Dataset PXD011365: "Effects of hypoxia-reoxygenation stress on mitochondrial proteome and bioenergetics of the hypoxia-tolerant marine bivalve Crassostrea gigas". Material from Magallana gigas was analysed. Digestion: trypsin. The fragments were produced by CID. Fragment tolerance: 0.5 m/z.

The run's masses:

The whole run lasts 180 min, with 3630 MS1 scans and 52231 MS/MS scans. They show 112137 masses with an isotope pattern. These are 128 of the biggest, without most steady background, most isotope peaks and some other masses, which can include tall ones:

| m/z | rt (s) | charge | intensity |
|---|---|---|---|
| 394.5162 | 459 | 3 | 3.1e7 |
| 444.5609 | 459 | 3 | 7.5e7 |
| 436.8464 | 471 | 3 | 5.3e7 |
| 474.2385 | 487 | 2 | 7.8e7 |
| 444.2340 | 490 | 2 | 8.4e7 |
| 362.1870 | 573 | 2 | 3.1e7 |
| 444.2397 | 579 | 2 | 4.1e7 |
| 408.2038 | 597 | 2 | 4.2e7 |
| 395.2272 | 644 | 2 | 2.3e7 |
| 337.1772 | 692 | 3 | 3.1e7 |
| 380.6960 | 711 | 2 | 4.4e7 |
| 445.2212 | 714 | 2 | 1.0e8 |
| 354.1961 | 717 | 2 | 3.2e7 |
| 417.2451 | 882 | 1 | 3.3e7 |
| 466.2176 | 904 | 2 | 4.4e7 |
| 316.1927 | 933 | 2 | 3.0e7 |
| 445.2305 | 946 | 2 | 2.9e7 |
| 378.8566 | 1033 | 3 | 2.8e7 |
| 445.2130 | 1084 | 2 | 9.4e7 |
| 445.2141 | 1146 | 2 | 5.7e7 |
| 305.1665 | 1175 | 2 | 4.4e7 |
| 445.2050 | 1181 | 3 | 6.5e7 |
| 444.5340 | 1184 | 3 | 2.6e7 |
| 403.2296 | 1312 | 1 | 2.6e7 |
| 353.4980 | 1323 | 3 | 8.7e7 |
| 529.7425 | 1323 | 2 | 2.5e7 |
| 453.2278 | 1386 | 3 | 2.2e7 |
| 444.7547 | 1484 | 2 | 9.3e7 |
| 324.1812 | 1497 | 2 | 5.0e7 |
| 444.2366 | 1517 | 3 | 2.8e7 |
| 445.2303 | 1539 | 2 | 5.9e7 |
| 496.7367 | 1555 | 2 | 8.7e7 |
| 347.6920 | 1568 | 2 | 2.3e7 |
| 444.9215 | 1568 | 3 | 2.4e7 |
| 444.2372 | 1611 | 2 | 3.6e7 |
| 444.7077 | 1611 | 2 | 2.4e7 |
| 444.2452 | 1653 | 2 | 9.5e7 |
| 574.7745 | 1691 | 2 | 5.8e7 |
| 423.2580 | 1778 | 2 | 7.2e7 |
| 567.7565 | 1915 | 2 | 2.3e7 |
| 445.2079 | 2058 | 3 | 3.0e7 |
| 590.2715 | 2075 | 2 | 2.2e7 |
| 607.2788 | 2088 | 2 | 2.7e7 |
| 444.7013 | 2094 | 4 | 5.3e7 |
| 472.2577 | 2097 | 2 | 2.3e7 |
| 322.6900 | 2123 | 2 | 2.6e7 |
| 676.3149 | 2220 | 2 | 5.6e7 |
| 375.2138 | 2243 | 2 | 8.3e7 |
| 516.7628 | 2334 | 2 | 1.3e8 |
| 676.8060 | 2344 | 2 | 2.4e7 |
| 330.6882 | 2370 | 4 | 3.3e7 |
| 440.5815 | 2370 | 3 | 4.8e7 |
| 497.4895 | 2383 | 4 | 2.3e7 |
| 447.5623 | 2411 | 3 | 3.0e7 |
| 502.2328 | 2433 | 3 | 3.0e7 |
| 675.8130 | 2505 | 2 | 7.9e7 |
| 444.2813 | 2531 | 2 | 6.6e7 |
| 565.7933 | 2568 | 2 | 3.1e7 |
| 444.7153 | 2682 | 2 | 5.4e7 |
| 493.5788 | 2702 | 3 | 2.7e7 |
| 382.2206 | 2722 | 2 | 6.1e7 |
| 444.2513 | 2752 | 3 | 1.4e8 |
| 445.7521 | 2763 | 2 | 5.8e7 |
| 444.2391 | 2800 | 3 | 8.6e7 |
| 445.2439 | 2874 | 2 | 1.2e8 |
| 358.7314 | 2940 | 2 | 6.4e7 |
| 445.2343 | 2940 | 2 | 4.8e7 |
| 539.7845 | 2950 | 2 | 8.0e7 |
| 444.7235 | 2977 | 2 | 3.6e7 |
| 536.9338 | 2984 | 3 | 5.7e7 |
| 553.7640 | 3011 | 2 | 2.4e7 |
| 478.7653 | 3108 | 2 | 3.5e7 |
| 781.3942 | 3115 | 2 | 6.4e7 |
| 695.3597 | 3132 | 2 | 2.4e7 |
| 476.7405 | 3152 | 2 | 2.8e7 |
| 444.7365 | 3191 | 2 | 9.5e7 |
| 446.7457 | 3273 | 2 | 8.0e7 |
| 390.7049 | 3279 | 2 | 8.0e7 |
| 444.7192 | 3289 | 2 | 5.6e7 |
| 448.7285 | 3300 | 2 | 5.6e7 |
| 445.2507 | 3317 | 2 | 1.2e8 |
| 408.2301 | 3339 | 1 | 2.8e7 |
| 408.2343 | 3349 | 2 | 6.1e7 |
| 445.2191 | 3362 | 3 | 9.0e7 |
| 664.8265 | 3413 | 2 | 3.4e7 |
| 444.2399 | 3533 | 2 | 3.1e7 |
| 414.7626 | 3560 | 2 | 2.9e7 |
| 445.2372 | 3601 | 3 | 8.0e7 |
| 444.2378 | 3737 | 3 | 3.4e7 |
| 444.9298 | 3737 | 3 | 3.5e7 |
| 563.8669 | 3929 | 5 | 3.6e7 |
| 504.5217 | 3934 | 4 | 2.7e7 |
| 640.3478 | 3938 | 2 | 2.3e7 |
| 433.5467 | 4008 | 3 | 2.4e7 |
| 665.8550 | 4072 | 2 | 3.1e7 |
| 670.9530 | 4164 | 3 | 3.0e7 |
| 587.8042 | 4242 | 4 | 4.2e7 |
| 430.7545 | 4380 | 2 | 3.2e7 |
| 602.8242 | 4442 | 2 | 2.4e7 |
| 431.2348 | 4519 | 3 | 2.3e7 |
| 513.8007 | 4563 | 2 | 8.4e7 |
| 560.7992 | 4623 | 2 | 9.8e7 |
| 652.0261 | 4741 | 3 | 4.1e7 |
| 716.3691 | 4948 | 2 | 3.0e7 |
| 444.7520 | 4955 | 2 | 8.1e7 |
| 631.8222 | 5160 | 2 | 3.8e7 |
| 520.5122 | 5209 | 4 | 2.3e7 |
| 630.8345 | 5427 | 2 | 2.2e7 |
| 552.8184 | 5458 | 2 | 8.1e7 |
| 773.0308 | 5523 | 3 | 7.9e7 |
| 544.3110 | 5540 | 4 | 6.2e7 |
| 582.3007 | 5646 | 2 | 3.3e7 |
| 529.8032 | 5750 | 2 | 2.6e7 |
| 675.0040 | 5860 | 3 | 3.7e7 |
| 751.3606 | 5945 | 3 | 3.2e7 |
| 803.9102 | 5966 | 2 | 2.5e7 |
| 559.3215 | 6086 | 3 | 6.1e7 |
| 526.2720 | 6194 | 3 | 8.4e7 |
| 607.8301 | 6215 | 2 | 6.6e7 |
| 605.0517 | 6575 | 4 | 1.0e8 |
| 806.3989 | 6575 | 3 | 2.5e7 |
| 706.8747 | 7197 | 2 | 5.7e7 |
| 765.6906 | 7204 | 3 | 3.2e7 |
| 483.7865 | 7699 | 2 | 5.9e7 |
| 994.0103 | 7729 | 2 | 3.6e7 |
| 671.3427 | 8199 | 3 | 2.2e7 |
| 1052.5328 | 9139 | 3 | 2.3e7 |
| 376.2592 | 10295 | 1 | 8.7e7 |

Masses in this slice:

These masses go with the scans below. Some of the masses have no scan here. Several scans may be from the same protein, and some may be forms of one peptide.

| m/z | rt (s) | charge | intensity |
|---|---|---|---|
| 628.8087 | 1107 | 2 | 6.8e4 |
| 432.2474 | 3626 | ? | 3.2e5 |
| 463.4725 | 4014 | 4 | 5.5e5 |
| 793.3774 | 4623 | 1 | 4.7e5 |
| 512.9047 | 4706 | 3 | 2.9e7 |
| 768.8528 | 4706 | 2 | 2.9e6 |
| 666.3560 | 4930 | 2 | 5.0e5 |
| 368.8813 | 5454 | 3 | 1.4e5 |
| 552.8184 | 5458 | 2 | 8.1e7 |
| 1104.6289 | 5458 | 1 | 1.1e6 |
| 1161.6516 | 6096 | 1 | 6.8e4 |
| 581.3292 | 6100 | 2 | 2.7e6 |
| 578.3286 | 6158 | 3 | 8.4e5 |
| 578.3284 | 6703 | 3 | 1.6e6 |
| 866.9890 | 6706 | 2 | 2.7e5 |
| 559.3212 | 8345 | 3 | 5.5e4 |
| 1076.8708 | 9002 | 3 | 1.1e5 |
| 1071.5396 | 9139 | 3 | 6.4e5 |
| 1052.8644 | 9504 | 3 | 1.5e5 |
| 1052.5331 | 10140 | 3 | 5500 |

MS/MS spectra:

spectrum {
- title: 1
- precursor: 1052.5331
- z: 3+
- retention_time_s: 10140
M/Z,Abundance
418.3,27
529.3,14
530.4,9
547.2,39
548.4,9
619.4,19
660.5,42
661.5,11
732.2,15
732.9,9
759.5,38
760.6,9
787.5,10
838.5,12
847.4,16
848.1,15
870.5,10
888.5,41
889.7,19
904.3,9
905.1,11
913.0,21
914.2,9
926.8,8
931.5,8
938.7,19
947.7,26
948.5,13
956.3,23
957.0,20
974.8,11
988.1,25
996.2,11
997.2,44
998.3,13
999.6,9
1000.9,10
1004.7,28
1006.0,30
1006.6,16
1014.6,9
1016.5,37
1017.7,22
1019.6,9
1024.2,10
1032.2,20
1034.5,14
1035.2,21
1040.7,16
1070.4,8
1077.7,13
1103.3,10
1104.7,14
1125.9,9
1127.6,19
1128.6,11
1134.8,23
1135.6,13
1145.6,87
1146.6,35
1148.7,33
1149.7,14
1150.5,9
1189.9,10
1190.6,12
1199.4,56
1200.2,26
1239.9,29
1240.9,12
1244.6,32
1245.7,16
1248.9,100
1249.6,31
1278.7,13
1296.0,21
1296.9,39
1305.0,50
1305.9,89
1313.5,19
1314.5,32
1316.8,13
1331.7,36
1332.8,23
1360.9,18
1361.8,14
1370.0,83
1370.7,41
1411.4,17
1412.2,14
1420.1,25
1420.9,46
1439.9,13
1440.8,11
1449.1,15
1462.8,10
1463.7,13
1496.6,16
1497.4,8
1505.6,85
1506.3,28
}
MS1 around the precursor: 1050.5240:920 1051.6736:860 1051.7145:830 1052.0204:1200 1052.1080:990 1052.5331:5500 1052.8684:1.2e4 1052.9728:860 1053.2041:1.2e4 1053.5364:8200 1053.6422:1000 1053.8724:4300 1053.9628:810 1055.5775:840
Best hit: TDTVLPIHAEAPAFTEMSVEQEVLETGIK
Posterior probability: 99%
Other contenders: -
Protein: ATP synthase subunit beta (A0A8W8M9U1, Magallana gigas)
Fragment ions: 418.3 is y4, 529.3 is y5-H2O, 547.2 is y5, 548.4 is y5 iso1, 660.5 is y6, 661.5 is y6 iso1, 759.5 is y7, 760.6 is y7 iso1, 847.4 is b16++ or y15++, 888.5 is y8, 889.7 is y8 iso1, 913.0 is b17++, 956.3 is y17++ or b18++, 997.2 is b19-H2O++, 999.6 is y9-NH3, 1004.7 is y18++, 1006.0 is b19++, 1016.5 is y9, 1017.7 is y9 iso1, 1070.4 is b20++, 1077.7 is b10, 1104.7 is y20++, 1127.6 is y10-H2O, 1128.6 is y10-H2O iso1, 1134.8 is b21++, 1145.6 is y10, 1146.6 is y10 iso1, 1148.7 is b11, 1149.7 is b11 iso1, 1199.4 is b22++, 1244.6 is y11, 1248.9 is b23++, 1305.0 is b24++ or y24-H2O++, 1316.8 is b13, 1331.7 is y12, 1332.8 is y12 iso1, 1370.0 is b25++, 1420.1 is y26++ or b26++, 1462.8 is y13, 1463.7 is b14, 1505.6 is b28++

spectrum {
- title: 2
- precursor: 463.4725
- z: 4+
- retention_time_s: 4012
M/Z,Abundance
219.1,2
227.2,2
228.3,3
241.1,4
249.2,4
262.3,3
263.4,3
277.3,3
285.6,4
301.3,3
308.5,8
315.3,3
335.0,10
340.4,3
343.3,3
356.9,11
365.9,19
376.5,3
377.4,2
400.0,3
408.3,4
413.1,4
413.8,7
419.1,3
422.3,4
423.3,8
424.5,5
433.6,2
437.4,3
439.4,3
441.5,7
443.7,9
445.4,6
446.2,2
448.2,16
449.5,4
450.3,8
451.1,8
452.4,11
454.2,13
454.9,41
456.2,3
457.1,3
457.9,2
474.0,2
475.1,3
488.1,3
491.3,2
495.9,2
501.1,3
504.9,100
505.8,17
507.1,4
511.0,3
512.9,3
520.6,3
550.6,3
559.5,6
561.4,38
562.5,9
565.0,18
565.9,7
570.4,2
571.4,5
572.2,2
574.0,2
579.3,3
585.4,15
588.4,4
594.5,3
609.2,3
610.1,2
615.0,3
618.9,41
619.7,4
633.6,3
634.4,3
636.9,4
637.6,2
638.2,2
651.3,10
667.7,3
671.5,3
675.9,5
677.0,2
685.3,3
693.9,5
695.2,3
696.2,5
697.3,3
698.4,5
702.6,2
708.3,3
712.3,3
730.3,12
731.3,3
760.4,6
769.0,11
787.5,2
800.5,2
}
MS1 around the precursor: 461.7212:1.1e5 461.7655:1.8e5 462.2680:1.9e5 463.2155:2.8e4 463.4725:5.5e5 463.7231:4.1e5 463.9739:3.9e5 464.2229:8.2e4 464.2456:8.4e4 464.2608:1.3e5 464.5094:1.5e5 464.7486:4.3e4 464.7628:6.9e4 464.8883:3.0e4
Best hit: (+57.02)-TREGNDLYHEMITSK
Posterior probability: 70%
Other contenders: TRE(+57.02)GNDLYHEMITSK, probability 5%
The site of the modification is ambiguous.
Protein: ATP synthase subunit beta (A0A8W8M9U1, Magallana gigas), if the peptide is right
Fragment ions (top candidate): 308.5 is b5++, 335.0 is y3, 365.9 is b6++, 448.2 is y4, 451.1 is y11+++, 501.1 is b4, 504.9 is y8++, 561.4 is y9++, 565.0 is y14+++, 579.3 is y5, 618.9 is y10++, 730.3 is b6, 731.3 is b6 iso1, 769.0 is y13++

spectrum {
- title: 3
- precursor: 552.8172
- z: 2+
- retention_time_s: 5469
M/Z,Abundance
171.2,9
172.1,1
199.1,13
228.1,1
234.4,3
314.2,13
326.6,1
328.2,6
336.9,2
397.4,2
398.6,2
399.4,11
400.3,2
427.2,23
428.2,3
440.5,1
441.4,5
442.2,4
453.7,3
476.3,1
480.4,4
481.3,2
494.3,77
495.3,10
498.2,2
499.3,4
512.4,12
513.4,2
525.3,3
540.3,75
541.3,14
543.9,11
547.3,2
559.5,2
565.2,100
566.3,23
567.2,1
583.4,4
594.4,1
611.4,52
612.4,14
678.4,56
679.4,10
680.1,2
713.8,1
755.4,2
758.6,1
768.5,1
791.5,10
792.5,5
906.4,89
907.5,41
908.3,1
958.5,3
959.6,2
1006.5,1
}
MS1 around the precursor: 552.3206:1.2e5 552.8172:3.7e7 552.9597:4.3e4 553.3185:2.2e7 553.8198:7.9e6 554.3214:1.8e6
Best hit: VVDLLAPYSK
Posterior probability: 99%
Other contenders: -
Protein: ATP synthase subunit beta (A0A8W8M9U1, Magallana gigas)
Fragment ions: 171.2 is a2, 199.1 is b2, 314.2 is b3, 427.2 is b4, 428.2 is b4 iso1, 453.7 is y8++, 494.3 is y4, 495.3 is y4 iso1, 512.4 is a5, 540.3 is b5, 541.3 is b5 iso1, 543.9 is p-H2O++, 565.2 is y5, 566.3 is y5 iso1, 583.4 is a6, 611.4 is b6, 612.4 is b6 iso1, 678.4 is y6, 679.4 is y6 iso1, 791.5 is y7, 792.5 is y7 iso1, 906.4 is y8, 907.5 is y8 iso1, 958.5 is b9, 959.6 is b9 iso1

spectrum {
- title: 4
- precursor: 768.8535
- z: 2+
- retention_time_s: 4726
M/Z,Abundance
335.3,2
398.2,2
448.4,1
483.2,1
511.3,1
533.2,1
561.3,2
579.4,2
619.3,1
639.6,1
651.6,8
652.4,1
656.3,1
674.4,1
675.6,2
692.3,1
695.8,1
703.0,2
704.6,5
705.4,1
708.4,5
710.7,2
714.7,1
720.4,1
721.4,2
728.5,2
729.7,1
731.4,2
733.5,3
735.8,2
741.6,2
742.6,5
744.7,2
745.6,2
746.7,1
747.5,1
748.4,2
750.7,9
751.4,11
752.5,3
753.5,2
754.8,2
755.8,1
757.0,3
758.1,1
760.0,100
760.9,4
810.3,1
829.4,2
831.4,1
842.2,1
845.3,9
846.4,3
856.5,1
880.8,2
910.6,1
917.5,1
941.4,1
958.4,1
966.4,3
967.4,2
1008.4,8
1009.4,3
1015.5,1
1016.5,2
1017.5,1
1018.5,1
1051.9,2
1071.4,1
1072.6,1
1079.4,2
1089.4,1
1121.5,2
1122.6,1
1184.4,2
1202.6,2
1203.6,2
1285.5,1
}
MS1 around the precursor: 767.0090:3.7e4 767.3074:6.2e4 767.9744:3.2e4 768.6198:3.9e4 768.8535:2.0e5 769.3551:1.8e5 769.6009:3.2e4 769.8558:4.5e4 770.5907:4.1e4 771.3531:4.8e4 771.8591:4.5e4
Best hit: EGNDLYHEMITSK
Posterior probability: 99%
Other contenders: -
Protein: ATP synthase subunit beta (A0A8W8M9U1, Magallana gigas)
Fragment ions: 579.4 is y5, 704.6 is y12++, 708.4 is y6, 760.0 is p-H2O++, 845.3 is y7, 846.4 is y7 iso1, 1008.4 is y8, 1009.4 is y8 iso1, 1121.5 is y9, 1122.6 is y9 iso1, 1184.4 is b10-H2O, 1202.6 is b10, 1203.6 is b10 iso1

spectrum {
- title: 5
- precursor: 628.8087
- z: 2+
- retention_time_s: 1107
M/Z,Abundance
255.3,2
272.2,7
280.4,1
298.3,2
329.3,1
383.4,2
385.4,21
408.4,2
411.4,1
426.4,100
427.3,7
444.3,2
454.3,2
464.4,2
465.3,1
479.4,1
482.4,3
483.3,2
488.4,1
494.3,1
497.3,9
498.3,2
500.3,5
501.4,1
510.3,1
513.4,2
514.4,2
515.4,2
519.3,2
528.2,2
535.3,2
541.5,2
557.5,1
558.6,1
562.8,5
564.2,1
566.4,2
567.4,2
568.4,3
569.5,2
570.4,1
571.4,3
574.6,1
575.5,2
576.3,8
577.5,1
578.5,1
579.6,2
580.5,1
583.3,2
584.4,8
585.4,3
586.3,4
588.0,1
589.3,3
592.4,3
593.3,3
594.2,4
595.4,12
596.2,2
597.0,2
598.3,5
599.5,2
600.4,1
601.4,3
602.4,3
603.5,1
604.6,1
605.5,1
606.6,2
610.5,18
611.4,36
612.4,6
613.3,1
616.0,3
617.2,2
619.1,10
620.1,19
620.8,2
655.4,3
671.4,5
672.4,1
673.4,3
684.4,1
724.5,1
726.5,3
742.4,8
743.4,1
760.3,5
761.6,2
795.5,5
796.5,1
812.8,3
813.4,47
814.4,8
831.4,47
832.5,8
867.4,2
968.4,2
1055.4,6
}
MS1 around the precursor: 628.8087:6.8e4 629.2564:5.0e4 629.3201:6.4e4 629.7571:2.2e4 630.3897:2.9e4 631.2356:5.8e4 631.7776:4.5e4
Best hit: ATAEAAASSAPPGR
Posterior probability: 90%
Other contenders: -
Protein: ATP synthase subunit beta (A0A8W8M9U1, Magallana gigas)
Fragment ions: 426.4 is y4, 427.3 is y4 iso1, 497.3 is y5, 498.3 is y5 iso1, 568.4 is b7-H2O, 584.4 is y6, 585.4 is y6 iso1, 586.3 is b7, 620.1 is p-H2O++, 655.4 is b8-H2O, 671.4 is y7, 672.4 is y7 iso1, 673.4 is b8, 742.4 is y8, 743.4 is y8 iso1, 760.3 is b9, 795.5 is y9-H2O, 796.5 is y9-H2O iso1, 813.4 is y9, 814.4 is y9 iso1, 831.4 is b10, 832.5 is b10 iso1, 867.4 is y10-NH3

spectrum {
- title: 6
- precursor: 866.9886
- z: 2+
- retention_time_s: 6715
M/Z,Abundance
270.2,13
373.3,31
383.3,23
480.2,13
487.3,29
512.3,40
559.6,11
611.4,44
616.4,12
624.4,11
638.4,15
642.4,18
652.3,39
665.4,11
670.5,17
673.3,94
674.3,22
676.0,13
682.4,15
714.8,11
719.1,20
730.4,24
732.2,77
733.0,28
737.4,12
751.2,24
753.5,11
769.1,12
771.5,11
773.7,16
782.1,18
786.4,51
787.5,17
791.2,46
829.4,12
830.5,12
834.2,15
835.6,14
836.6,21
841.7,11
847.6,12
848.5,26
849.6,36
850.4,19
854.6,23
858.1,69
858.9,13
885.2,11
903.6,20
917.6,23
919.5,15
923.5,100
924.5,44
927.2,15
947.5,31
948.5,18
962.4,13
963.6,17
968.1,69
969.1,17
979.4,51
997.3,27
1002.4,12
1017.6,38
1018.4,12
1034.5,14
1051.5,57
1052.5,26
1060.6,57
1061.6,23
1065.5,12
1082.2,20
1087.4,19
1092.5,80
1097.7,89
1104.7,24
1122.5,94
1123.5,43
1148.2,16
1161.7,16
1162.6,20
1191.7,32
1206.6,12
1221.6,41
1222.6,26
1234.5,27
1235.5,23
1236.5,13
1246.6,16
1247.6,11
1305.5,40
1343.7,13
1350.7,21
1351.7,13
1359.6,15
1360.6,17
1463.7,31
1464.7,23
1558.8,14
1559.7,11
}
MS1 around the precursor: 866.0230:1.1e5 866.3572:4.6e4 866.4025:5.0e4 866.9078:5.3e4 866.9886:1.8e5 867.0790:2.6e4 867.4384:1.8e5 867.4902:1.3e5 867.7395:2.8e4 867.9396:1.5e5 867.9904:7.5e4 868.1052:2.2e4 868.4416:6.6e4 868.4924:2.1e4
Best hit: (+57.02)-LVLEVAQHLGENVVR
Posterior probability: 85%
Other contenders: -
Protein: ATP synthase subunit beta (A0A8W8M9U1, Magallana gigas)
Fragment ions: 270.2 is b2, 373.3 is y3, 383.3 is b3, 487.3 is y4, 512.3 is b4, 611.4 is b5 or y11++, 616.4 is y5, 673.3 is y6, 674.3 is y6 iso1, 676.0 is y12++, 682.4 is b6, 732.2 is y13++, 782.1 is y14++, 786.4 is y7, 787.5 is y7 iso1, 858.1 is p-H2O++, 919.5 is a8, 923.5 is y8, 924.5 is y8 iso1, 947.5 is b8, 948.5 is b8 iso1, 1034.5 is y9-NH3, 1051.5 is y9, 1052.5 is y9 iso1, 1060.6 is b9, 1061.6 is b9 iso1, 1122.5 is y10, 1123.5 is y10 iso1, 1221.6 is y11, 1222.6 is y11 iso1, 1246.6 is b11, 1247.6 is b11 iso1, 1343.7 is b12-NH3, 1350.7 is y12, 1351.7 is y12 iso1, 1463.7 is y13, 1464.7 is y13 iso1, 1558.8 is b14, 1559.7 is b14 iso1

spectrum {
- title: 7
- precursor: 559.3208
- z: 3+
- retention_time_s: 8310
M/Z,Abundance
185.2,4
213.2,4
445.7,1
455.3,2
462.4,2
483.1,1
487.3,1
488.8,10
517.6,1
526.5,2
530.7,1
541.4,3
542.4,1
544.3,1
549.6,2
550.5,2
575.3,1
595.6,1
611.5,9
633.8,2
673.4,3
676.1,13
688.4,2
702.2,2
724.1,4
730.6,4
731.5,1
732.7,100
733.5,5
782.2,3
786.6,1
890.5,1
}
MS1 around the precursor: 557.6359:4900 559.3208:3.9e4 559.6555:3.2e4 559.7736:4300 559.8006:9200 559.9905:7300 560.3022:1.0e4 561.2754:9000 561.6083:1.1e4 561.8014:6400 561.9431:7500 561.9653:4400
Compared with scan 6, this peptide measures about 57.02 Da lighter. Shared peaks include scan 6's y6, y12++, y13++ and y14++. Shifted by that mass: that scan's b2 to 213.2, b8 to 890.5.
Best hit: LVLEVAQHLGENVVR
Posterior probability: 99%
Other contenders: -
Protein: ATP synthase subunit beta (A0A8W8M9U1, Magallana gigas)
Fragment ions: 185.2 is a2, 213.2 is b2, 462.4 is y8++, 488.8 is y13+++, 611.5 is y11++, 673.4 is y6, 676.1 is y12++, 702.2 is b13++, 732.7 is y13++, 782.2 is y14++, 890.5 is b8

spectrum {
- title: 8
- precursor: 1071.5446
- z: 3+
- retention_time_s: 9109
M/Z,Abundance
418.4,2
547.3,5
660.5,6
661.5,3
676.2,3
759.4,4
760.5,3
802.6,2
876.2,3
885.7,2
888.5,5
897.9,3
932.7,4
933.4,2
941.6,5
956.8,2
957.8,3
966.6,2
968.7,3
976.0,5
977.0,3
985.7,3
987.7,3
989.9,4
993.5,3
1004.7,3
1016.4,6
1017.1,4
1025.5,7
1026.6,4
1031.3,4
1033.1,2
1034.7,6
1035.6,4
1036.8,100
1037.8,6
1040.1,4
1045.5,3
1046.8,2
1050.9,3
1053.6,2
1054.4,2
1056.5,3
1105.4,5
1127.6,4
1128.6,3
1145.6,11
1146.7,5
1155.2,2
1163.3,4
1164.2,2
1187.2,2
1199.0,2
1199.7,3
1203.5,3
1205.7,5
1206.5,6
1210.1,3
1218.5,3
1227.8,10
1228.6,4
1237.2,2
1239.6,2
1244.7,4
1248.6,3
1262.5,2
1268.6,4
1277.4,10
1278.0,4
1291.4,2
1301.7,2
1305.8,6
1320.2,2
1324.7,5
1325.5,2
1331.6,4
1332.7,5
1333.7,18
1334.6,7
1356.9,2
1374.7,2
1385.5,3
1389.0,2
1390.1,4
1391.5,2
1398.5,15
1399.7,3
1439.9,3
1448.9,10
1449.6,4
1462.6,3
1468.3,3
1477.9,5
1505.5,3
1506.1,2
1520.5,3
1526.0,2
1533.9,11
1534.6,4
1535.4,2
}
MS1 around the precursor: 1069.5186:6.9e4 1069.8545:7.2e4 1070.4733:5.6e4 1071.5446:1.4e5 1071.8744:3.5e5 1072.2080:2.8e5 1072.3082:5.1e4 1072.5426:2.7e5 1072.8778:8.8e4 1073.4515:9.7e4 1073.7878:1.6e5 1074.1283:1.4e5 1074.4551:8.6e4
Best hit: TDTVLPIH(+57.02)AEAPAFTEMSVEQEVLETGIK
Posterior probability: 30%
Other contenders: -
Protein: ATP synthase subunit beta (A0A8W8M9U1, Magallana gigas), if the peptide is right
Fragment ions: 547.3 is y5, 660.5 is y6, 661.5 is y6 iso1, 759.4 is y7, 888.5 is y8, 1040.1 is y19++, 1127.6 is y10-H2O, 1145.6 is y10, 1146.7 is y10 iso1, 1205.7 is b11, 1227.8 is b22++, 1244.7 is y11, 1277.4 is b23++, 1331.6 is y12, 1333.7 is b24++, 1398.5 is b25++ or y25++, 1448.9 is b26++, 1533.9 is b28++

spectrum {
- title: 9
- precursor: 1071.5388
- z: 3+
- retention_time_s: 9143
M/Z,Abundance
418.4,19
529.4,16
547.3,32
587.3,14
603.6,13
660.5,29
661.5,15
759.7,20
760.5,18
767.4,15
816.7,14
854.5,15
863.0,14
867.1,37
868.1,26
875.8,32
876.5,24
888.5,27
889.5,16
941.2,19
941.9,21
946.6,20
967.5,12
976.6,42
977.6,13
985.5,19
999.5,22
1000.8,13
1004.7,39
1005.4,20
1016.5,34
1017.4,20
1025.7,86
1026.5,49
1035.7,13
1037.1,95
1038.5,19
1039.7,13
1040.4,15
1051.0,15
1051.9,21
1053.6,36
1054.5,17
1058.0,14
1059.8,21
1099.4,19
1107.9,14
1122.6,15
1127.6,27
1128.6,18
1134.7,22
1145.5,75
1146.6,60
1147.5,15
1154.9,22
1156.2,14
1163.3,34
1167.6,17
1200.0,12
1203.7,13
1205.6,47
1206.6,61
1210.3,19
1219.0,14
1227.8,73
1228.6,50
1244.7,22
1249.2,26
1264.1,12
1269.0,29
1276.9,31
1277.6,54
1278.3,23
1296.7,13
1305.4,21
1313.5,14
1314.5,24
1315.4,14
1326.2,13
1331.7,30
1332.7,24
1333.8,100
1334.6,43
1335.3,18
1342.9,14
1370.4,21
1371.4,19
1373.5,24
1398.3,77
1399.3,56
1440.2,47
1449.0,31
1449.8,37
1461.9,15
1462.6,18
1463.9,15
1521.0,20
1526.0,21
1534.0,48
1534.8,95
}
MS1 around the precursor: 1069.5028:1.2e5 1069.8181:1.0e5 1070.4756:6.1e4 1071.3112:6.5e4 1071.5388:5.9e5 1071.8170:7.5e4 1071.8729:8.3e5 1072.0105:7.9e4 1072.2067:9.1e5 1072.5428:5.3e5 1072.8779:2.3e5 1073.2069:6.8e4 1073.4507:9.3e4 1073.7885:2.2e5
Best hit: (+57.02)-TDTVLPIHAEAPAFTEMSVEQEVLETGIK
Posterior probability: 30%
Other contenders: TD(+57.02)TVLPIHAEAPAFTEMSVEQEVLETGIK, probability 15%
The site of the modification is ambiguous.
Protein: ATP synthase subunit beta (A0A8W8M9U1, Magallana gigas), if the peptide is right
Fragment ions (top candidate): 418.4 is y4, 547.3 is y5, 587.3 is b5, 660.5 is y6, 661.5 is y6 iso1, 867.1 is b16-H2O++, 875.8 is b16++, 888.5 is y8, 889.5 is y8 iso1, 999.5 is y9-NH3, 1004.7 is y18++, 1005.4 is b9, 1016.5 is y9, 1017.4 is y9 iso1, 1025.7 is b19-H2O++, 1099.4 is b20++, 1134.7 is b10, 1145.5 is y10, 1146.6 is y10 iso1, 1163.3 is b21++, 1205.6 is b11, 1227.8 is b22++, 1244.7 is y11, 1277.6 is b23++, 1313.5 is y24++ or y12-H2O, 1331.7 is y12, 1332.7 is y12 iso1, 1333.8 is b24++, 1370.4 is y25++, 1373.5 is b13, 1398.3 is b25++, 1449.0 is b26++, 1462.6 is y13, 1534.0 is b28++

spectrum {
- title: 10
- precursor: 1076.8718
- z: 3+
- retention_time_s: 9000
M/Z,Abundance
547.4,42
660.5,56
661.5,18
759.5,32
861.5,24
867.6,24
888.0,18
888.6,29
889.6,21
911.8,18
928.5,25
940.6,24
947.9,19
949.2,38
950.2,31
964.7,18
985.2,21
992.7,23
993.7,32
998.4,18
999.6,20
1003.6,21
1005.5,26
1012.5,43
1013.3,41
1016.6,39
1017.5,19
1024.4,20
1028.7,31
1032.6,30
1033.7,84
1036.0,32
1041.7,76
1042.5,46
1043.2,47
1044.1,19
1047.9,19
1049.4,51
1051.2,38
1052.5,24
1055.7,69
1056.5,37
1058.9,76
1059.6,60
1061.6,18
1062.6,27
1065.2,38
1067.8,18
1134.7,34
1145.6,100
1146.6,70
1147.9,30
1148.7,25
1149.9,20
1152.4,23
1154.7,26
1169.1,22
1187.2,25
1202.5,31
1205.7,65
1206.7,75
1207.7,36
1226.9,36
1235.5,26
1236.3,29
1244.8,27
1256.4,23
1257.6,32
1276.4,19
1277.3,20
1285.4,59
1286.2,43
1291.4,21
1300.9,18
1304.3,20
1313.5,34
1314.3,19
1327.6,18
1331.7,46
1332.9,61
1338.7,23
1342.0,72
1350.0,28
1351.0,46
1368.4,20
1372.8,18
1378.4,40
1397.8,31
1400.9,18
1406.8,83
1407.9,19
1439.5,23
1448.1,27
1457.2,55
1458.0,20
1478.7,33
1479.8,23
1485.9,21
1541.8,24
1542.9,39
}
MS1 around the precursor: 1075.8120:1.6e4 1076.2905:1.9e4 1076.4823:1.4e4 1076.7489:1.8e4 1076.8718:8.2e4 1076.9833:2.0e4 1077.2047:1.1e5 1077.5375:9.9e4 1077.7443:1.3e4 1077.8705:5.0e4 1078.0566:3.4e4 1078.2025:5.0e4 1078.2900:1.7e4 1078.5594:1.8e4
Against scan 1, the neutral mass is about 73.02 Da heavier. The peaks in common include that scan's y5, y6, y7, y8, y9, y10, y11 and y12. Shifted by that mass, divided by the ion's charge: scan 1's b22++ to 1235.5, b23++ to 1285.4, b28++ to 1541.8.
Best hit: TDTVLPIH(+57.02)AEAPAFTEM(+15.99)SVEQEVLETGIK
Posterior probability: 65%
Other contenders: -
Protein: ATP synthase subunit beta (A0A8W8M9U1, Magallana gigas), if the peptide is right
Fragment ions: 547.4 is y5, 660.5 is y6, 661.5 is y6 iso1, 759.5 is y7, 888.6 is y8, 889.6 is y8 iso1, 928.5 is y16++, 940.6 is b17-H2O++, 999.6 is y9-NH3, 1005.5 is b9, 1012.5 is y18++, 1016.6 is y9, 1017.5 is y9 iso1, 1134.7 is b10, 1145.6 is y10, 1146.6 is y10 iso1, 1205.7 is b11, 1235.5 is b22++, 1244.8 is y11, 1285.4 is b23++, 1331.7 is y12, 1342.0 is b24++, 1457.2 is b26++, 1478.7 is y13, 1479.8 is y13 iso1, 1541.8 is b28++

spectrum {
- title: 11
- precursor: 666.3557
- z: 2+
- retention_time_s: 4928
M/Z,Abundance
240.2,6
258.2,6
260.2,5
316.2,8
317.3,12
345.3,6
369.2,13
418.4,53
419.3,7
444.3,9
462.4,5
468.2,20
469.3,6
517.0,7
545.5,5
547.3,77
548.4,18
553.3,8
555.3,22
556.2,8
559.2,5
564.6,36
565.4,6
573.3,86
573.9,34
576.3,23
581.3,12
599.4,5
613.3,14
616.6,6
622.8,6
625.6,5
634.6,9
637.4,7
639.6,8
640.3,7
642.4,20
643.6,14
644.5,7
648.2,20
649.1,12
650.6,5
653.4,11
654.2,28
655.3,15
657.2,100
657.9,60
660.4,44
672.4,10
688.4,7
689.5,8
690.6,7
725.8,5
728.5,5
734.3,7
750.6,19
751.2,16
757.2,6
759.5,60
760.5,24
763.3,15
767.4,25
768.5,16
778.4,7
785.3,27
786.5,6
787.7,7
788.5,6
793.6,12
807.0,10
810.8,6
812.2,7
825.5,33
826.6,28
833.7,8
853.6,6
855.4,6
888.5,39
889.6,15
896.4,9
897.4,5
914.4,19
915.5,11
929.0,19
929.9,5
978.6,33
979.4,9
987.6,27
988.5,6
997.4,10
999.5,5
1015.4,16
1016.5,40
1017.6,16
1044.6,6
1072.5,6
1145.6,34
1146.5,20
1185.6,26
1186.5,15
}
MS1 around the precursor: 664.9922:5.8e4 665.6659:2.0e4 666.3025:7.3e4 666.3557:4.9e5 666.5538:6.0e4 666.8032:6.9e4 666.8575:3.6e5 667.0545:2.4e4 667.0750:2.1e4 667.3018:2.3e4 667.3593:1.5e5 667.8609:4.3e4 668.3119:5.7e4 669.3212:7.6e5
Relative to scan 1, the neutral mass is about 1823.88 Da lighter. The peaks in common include that scan's y4, y5, y6, y7, y8, y9 and y10.
Best hit: SVEQEVLETGIK
Posterior probability: 99%
Other contenders: -
Protein: ATP synthase subunit beta (A0A8W8M9U1, Magallana gigas)
Fragment ions: 260.2 is y2, 316.2 is b3, 317.3 is y3, 418.4 is y4, 419.3 is y4 iso1, 444.3 is b4, 547.3 is y5, 548.4 is y5 iso1, 573.3 is b5, 622.8 is y11++, 642.4 is y6-H2O, 654.2 is b6-H2O, 657.2 is p-H2O++, 660.4 is y6, 672.4 is b6, 759.5 is y7, 760.5 is y7 iso1, 767.4 is b7-H2O, 768.5 is b7-H2O iso1, 785.3 is b7, 786.5 is b7 iso1, 888.5 is y8, 889.6 is y8 iso1, 896.4 is b8-H2O, 914.4 is b8, 915.5 is b8 iso1, 997.4 is b9-H2O, 999.5 is y9-NH3, 1015.4 is b9, 1016.5 is y9, 1017.6 is y9 iso1, 1072.5 is b10, 1145.6 is y10, 1146.5 is y10 iso1, 1185.6 is b11, 1186.5 is b11 iso1

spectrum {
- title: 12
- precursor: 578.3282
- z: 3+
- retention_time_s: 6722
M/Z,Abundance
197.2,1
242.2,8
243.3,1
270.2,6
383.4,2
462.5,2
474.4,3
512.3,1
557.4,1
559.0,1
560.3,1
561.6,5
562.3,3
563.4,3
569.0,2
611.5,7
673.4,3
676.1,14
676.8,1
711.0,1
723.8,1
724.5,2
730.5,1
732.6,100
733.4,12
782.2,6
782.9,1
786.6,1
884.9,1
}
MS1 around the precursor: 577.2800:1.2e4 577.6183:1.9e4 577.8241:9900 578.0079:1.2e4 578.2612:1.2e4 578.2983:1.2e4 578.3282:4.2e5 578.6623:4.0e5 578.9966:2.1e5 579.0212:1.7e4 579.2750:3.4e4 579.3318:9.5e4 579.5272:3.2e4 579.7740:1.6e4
The same neutral mass as scan 6, in a different charge state and at about the same time. Recurring here: scan 6's b2, y6, y12++, y13++ and y14++.
Best hit: (+57.02)-LVLEVAQHLGENVVR
Posterior probability: 85%
Other contenders: -
Protein: ATP synthase subunit beta (A0A8W8M9U1, Magallana gigas)
Fragment ions: 242.2 is a2, 270.2 is b2, 474.4 is b8++, 673.4 is y6, 676.1 is y12++, 732.6 is y13++, 782.2 is y14++

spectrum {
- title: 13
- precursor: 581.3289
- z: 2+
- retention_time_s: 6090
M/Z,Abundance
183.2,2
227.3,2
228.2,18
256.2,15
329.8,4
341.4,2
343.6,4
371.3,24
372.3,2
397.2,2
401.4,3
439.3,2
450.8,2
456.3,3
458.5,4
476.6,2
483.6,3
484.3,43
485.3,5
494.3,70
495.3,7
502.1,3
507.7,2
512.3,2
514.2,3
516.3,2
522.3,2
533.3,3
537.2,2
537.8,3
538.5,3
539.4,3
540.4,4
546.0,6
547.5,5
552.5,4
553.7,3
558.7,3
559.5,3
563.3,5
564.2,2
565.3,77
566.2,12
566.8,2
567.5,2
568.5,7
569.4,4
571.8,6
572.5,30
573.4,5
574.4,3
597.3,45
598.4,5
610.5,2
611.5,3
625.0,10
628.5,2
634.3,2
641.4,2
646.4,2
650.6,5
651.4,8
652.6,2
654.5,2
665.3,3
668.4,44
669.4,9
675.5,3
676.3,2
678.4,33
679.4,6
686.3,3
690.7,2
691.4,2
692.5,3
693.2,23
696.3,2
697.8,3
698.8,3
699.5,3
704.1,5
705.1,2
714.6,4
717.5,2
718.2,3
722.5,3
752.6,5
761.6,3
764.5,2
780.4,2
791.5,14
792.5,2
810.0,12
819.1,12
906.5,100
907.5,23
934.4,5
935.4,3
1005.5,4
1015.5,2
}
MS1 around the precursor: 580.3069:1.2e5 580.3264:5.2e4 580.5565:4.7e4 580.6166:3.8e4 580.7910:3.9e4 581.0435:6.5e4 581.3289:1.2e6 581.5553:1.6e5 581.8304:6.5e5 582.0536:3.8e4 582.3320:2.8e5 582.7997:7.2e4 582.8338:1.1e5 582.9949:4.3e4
Relative to scan 3, this peptide measures about 57.02 Da heavier. The peaks in common include that scan's y4, y5, y6, y7 and y8. Moved by the same mass: scan 3's b2 to 256.2, b3 to 371.3, b4 to 484.3, b5 to 597.3, b6 to 668.4.
Best hit: (+57.02)-VVDLLAPYSK
Posterior probability: 90%
Other contenders: -
Protein: ATP synthase subunit beta (A0A8W8M9U1, Magallana gigas)
Fragment ions: 228.2 is a2, 256.2 is b2, 371.3 is b3, 372.3 is b3 iso1, 397.2 is y3, 456.3 is a4, 484.3 is b4, 485.3 is b4 iso1, 494.3 is y4, 495.3 is y4 iso1, 565.3 is y5, 566.2 is y5 iso1, 572.5 is p-H2O++, 597.3 is b5, 598.4 is b5 iso1, 668.4 is b6, 669.4 is b6 iso1, 678.4 is y6, 679.4 is y6 iso1, 791.5 is y7, 792.5 is y7 iso1, 906.5 is y8, 907.5 is y8 iso1, 1005.5 is y9, 1015.5 is b9

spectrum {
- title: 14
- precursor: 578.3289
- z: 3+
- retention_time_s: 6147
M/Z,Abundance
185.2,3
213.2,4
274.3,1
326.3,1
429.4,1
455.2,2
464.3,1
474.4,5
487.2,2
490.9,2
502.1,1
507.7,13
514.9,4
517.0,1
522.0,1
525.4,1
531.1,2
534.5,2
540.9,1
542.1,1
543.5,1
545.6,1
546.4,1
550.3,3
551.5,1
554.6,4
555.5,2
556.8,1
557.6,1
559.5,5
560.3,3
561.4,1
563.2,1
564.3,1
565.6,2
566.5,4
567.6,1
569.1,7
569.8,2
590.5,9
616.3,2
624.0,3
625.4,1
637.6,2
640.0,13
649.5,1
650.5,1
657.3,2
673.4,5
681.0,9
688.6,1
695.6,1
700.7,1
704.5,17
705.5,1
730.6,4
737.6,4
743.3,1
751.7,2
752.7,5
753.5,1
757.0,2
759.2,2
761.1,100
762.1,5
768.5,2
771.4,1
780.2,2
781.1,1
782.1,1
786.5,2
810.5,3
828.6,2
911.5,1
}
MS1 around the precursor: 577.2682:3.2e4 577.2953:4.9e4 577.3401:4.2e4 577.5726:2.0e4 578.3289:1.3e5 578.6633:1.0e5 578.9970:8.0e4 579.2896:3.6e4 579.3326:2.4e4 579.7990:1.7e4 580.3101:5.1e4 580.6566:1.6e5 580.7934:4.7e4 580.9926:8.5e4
Against scan 7, the neutral mass is about 57.02 Da heavier. The peaks in common include scan 7's b2 and y6. Shifted by that mass, divided by the ion's charge: that scan's b13++ to 730.6, y8++ to 490.9, y11++ to 640.0, y12++ to 704.5, y13++ to 761.1.
Best hit: LVLEVAQH(+57.02)LGENVVR
Posterior probability: 90%
Other contenders: -
Protein: ATP synthase subunit beta (A0A8W8M9U1, Magallana gigas)
Fragment ions: 185.2 is a2, 213.2 is b2, 474.4 is b8++, 490.9 is y8++, 507.7 is y13+++, 554.6 is b5, 555.5 is b5 iso1, 559.5 is b10++, 590.5 is y10++, 616.3 is y5, 624.0 is b11++, 640.0 is y11++, 673.4 is y6, 681.0 is b12++, 704.5 is y12++, 730.6 is b13++, 761.1 is y13++, 768.5 is y7-H2O, 780.2 is b14++, 810.5 is y14++

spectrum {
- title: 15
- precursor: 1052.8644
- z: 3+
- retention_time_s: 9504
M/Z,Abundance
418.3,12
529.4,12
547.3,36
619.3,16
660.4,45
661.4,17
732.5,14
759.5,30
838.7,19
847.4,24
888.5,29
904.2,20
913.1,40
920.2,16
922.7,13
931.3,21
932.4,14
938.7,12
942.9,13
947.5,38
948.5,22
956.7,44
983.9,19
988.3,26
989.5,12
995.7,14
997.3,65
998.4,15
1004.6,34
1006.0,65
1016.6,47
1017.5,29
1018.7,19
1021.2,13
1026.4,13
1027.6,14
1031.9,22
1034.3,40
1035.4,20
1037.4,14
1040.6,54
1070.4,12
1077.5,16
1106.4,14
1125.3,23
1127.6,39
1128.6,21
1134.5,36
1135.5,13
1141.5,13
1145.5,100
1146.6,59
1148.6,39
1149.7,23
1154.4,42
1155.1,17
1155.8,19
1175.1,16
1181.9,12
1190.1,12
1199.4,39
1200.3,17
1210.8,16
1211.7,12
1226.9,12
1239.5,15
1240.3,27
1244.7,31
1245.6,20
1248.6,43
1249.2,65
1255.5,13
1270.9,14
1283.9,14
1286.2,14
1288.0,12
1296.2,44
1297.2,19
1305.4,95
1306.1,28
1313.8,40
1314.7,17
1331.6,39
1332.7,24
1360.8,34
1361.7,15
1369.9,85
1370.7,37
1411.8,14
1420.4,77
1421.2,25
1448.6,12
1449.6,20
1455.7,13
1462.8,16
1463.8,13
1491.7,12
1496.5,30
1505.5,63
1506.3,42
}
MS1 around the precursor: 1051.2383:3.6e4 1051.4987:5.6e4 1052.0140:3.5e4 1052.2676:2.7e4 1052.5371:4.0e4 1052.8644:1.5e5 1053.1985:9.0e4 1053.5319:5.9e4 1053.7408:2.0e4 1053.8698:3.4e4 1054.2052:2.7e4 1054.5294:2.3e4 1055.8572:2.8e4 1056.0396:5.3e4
Best hit: TDTVLPIHAEAPAFTEMSVEQEVLETGIK with an M+1 precursor
Posterior probability: 90%
Other contenders: -
Protein: ATP synthase subunit beta (A0A8W8M9U1, Magallana gigas)
Fragment ions: 418.3 is y4, 547.3 is y5, 660.4 is y6, 661.4 is y6 iso1, 732.5 is b14++, 759.5 is y7, 847.4 is b16++ or y15++, 888.5 is y8, 913.1 is b17++, 956.7 is b18++, 1004.6 is y18++, 1006.0 is b19++, 1016.6 is y9, 1017.5 is y9 iso1, 1070.4 is b20++, 1077.5 is b10, 1134.5 is b21++, 1145.5 is y10, 1146.6 is y10 iso1, 1148.6 is b11, 1149.7 is b11 iso1, 1190.1 is b22-H2O++, 1199.4 is b22++, 1244.7 is y11, 1248.6 is b23++, 1296.2 is b24-H2O++, 1305.4 is b24++, 1313.8 is y24++, 1331.6 is y12, 1332.7 is y12 iso1, 1370.7 is y25++, 1420.4 is b26++, 1448.6 is b27++, 1462.8 is y13, 1505.5 is b28++

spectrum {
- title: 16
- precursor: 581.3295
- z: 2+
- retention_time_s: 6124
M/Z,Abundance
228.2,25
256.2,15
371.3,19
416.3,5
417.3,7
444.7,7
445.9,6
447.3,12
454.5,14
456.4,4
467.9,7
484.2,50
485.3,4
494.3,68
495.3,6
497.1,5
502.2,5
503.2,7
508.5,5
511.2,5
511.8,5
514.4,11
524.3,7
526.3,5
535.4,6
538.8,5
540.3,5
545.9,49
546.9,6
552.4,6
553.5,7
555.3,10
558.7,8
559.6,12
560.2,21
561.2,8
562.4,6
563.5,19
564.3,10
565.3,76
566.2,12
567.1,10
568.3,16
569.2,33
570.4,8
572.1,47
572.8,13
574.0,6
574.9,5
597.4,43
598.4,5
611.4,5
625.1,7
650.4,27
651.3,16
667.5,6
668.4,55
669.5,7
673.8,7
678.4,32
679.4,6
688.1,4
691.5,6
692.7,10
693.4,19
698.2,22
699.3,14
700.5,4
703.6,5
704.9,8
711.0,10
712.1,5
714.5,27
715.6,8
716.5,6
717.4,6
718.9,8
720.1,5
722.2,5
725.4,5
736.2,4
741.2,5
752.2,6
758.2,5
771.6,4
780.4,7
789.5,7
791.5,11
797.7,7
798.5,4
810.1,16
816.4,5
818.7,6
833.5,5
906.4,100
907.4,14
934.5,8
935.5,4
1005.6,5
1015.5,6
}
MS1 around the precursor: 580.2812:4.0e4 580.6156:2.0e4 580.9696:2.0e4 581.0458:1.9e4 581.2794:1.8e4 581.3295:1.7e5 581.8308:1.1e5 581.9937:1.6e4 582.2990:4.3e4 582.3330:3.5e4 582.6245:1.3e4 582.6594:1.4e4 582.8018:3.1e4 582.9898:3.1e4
Same precursor as scan 13. Recurring here: that scan's b6, b9, y4, y5, y6, y7, y8 and y9.
Best hit: (+57.02)-VVDLLAPYSK
Posterior probability: 90%
Other contenders: -
Protein: ATP synthase subunit beta (A0A8W8M9U1, Magallana gigas)
Fragment ions: 228.2 is a2, 256.2 is b2, 371.3 is b3, 484.2 is b4, 485.3 is b4 iso1, 494.3 is y4, 495.3 is y4 iso1, 565.3 is y5, 566.2 is y5 iso1, 572.1 is p-H2O++, 597.4 is b5, 598.4 is b5 iso1, 650.4 is b6-H2O, 668.4 is b6, 669.5 is b6 iso1, 678.4 is y6, 679.4 is y6 iso1, 791.5 is y7, 906.4 is y8, 907.4 is y8 iso1, 1005.6 is y9, 1015.5 is b9

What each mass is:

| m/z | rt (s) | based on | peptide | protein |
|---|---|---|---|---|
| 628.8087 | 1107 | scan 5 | ATAEAAASSAPPGR | ATP synthase subunit beta (A0A8W8M9U1) |
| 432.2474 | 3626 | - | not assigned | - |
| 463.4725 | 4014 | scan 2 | (+57.02)-TREGNDLYHEMITSK (uncertain) | ATP synthase subunit beta (A0A8W8M9U1), if the peptide is right |
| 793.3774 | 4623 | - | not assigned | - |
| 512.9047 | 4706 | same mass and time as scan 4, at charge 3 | EGNDLYHEMITSK | ATP synthase subunit beta (A0A8W8M9U1) |
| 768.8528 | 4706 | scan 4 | EGNDLYHEMITSK | ATP synthase subunit beta (A0A8W8M9U1) |
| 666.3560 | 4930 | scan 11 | SVEQEVLETGIK | ATP synthase subunit beta (A0A8W8M9U1) |
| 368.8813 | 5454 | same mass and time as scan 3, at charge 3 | VVDLLAPYSK | ATP synthase subunit beta (A0A8W8M9U1) |
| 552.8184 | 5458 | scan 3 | VVDLLAPYSK | ATP synthase subunit beta (A0A8W8M9U1) |
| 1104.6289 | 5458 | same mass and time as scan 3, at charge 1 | VVDLLAPYSK | ATP synthase subunit beta (A0A8W8M9U1) |
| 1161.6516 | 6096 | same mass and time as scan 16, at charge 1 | (+57.02)-VVDLLAPYSK | ATP synthase subunit beta (A0A8W8M9U1) |
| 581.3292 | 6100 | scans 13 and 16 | (+57.02)-VVDLLAPYSK | ATP synthase subunit beta (A0A8W8M9U1) |
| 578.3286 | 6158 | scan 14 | LVLEVAQH(+57.02)LGENVVR | ATP synthase subunit beta (A0A8W8M9U1) |
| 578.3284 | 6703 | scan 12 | (+57.02)-LVLEVAQHLGENVVR | ATP synthase subunit beta (A0A8W8M9U1) |
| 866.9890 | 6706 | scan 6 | (+57.02)-LVLEVAQHLGENVVR | ATP synthase subunit beta (A0A8W8M9U1) |
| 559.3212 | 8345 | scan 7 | LVLEVAQHLGENVVR | ATP synthase subunit beta (A0A8W8M9U1) |
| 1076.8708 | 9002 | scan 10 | TDTVLPIH(+57.02)AEAPAFTEM(+15.99)SVEQEVLETGIK (uncertain) | ATP synthase subunit beta (A0A8W8M9U1), if the peptide is right |
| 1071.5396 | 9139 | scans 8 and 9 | TDTVLPIH(+57.02)AEAPAFTEMSVEQEVLETGIK (only a guess) | ATP synthase subunit beta (A0A8W8M9U1), if the peptide is right |
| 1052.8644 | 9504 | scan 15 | TDTVLPIHAEAPAFTEMSVEQEVLETGIK with an M+1 precursor | ATP synthase subunit beta (A0A8W8M9U1) |
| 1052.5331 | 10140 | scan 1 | TDTVLPIHAEAPAFTEMSVEQEVLETGIK | ATP synthase subunit beta (A0A8W8M9U1) |

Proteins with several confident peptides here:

- Scans 1, 3, 4, 5, 6, 7, 11, 12, 13, 14, 15 and 16: 6 peptides of ATP synthase subunit beta (A0A8W8M9U1, Magallana gigas). These scans cover residues 47-60, 93-107, 158-196 and 240-252 of its 526 residues. Scans 2, 8, 9 and 10 may belong here too.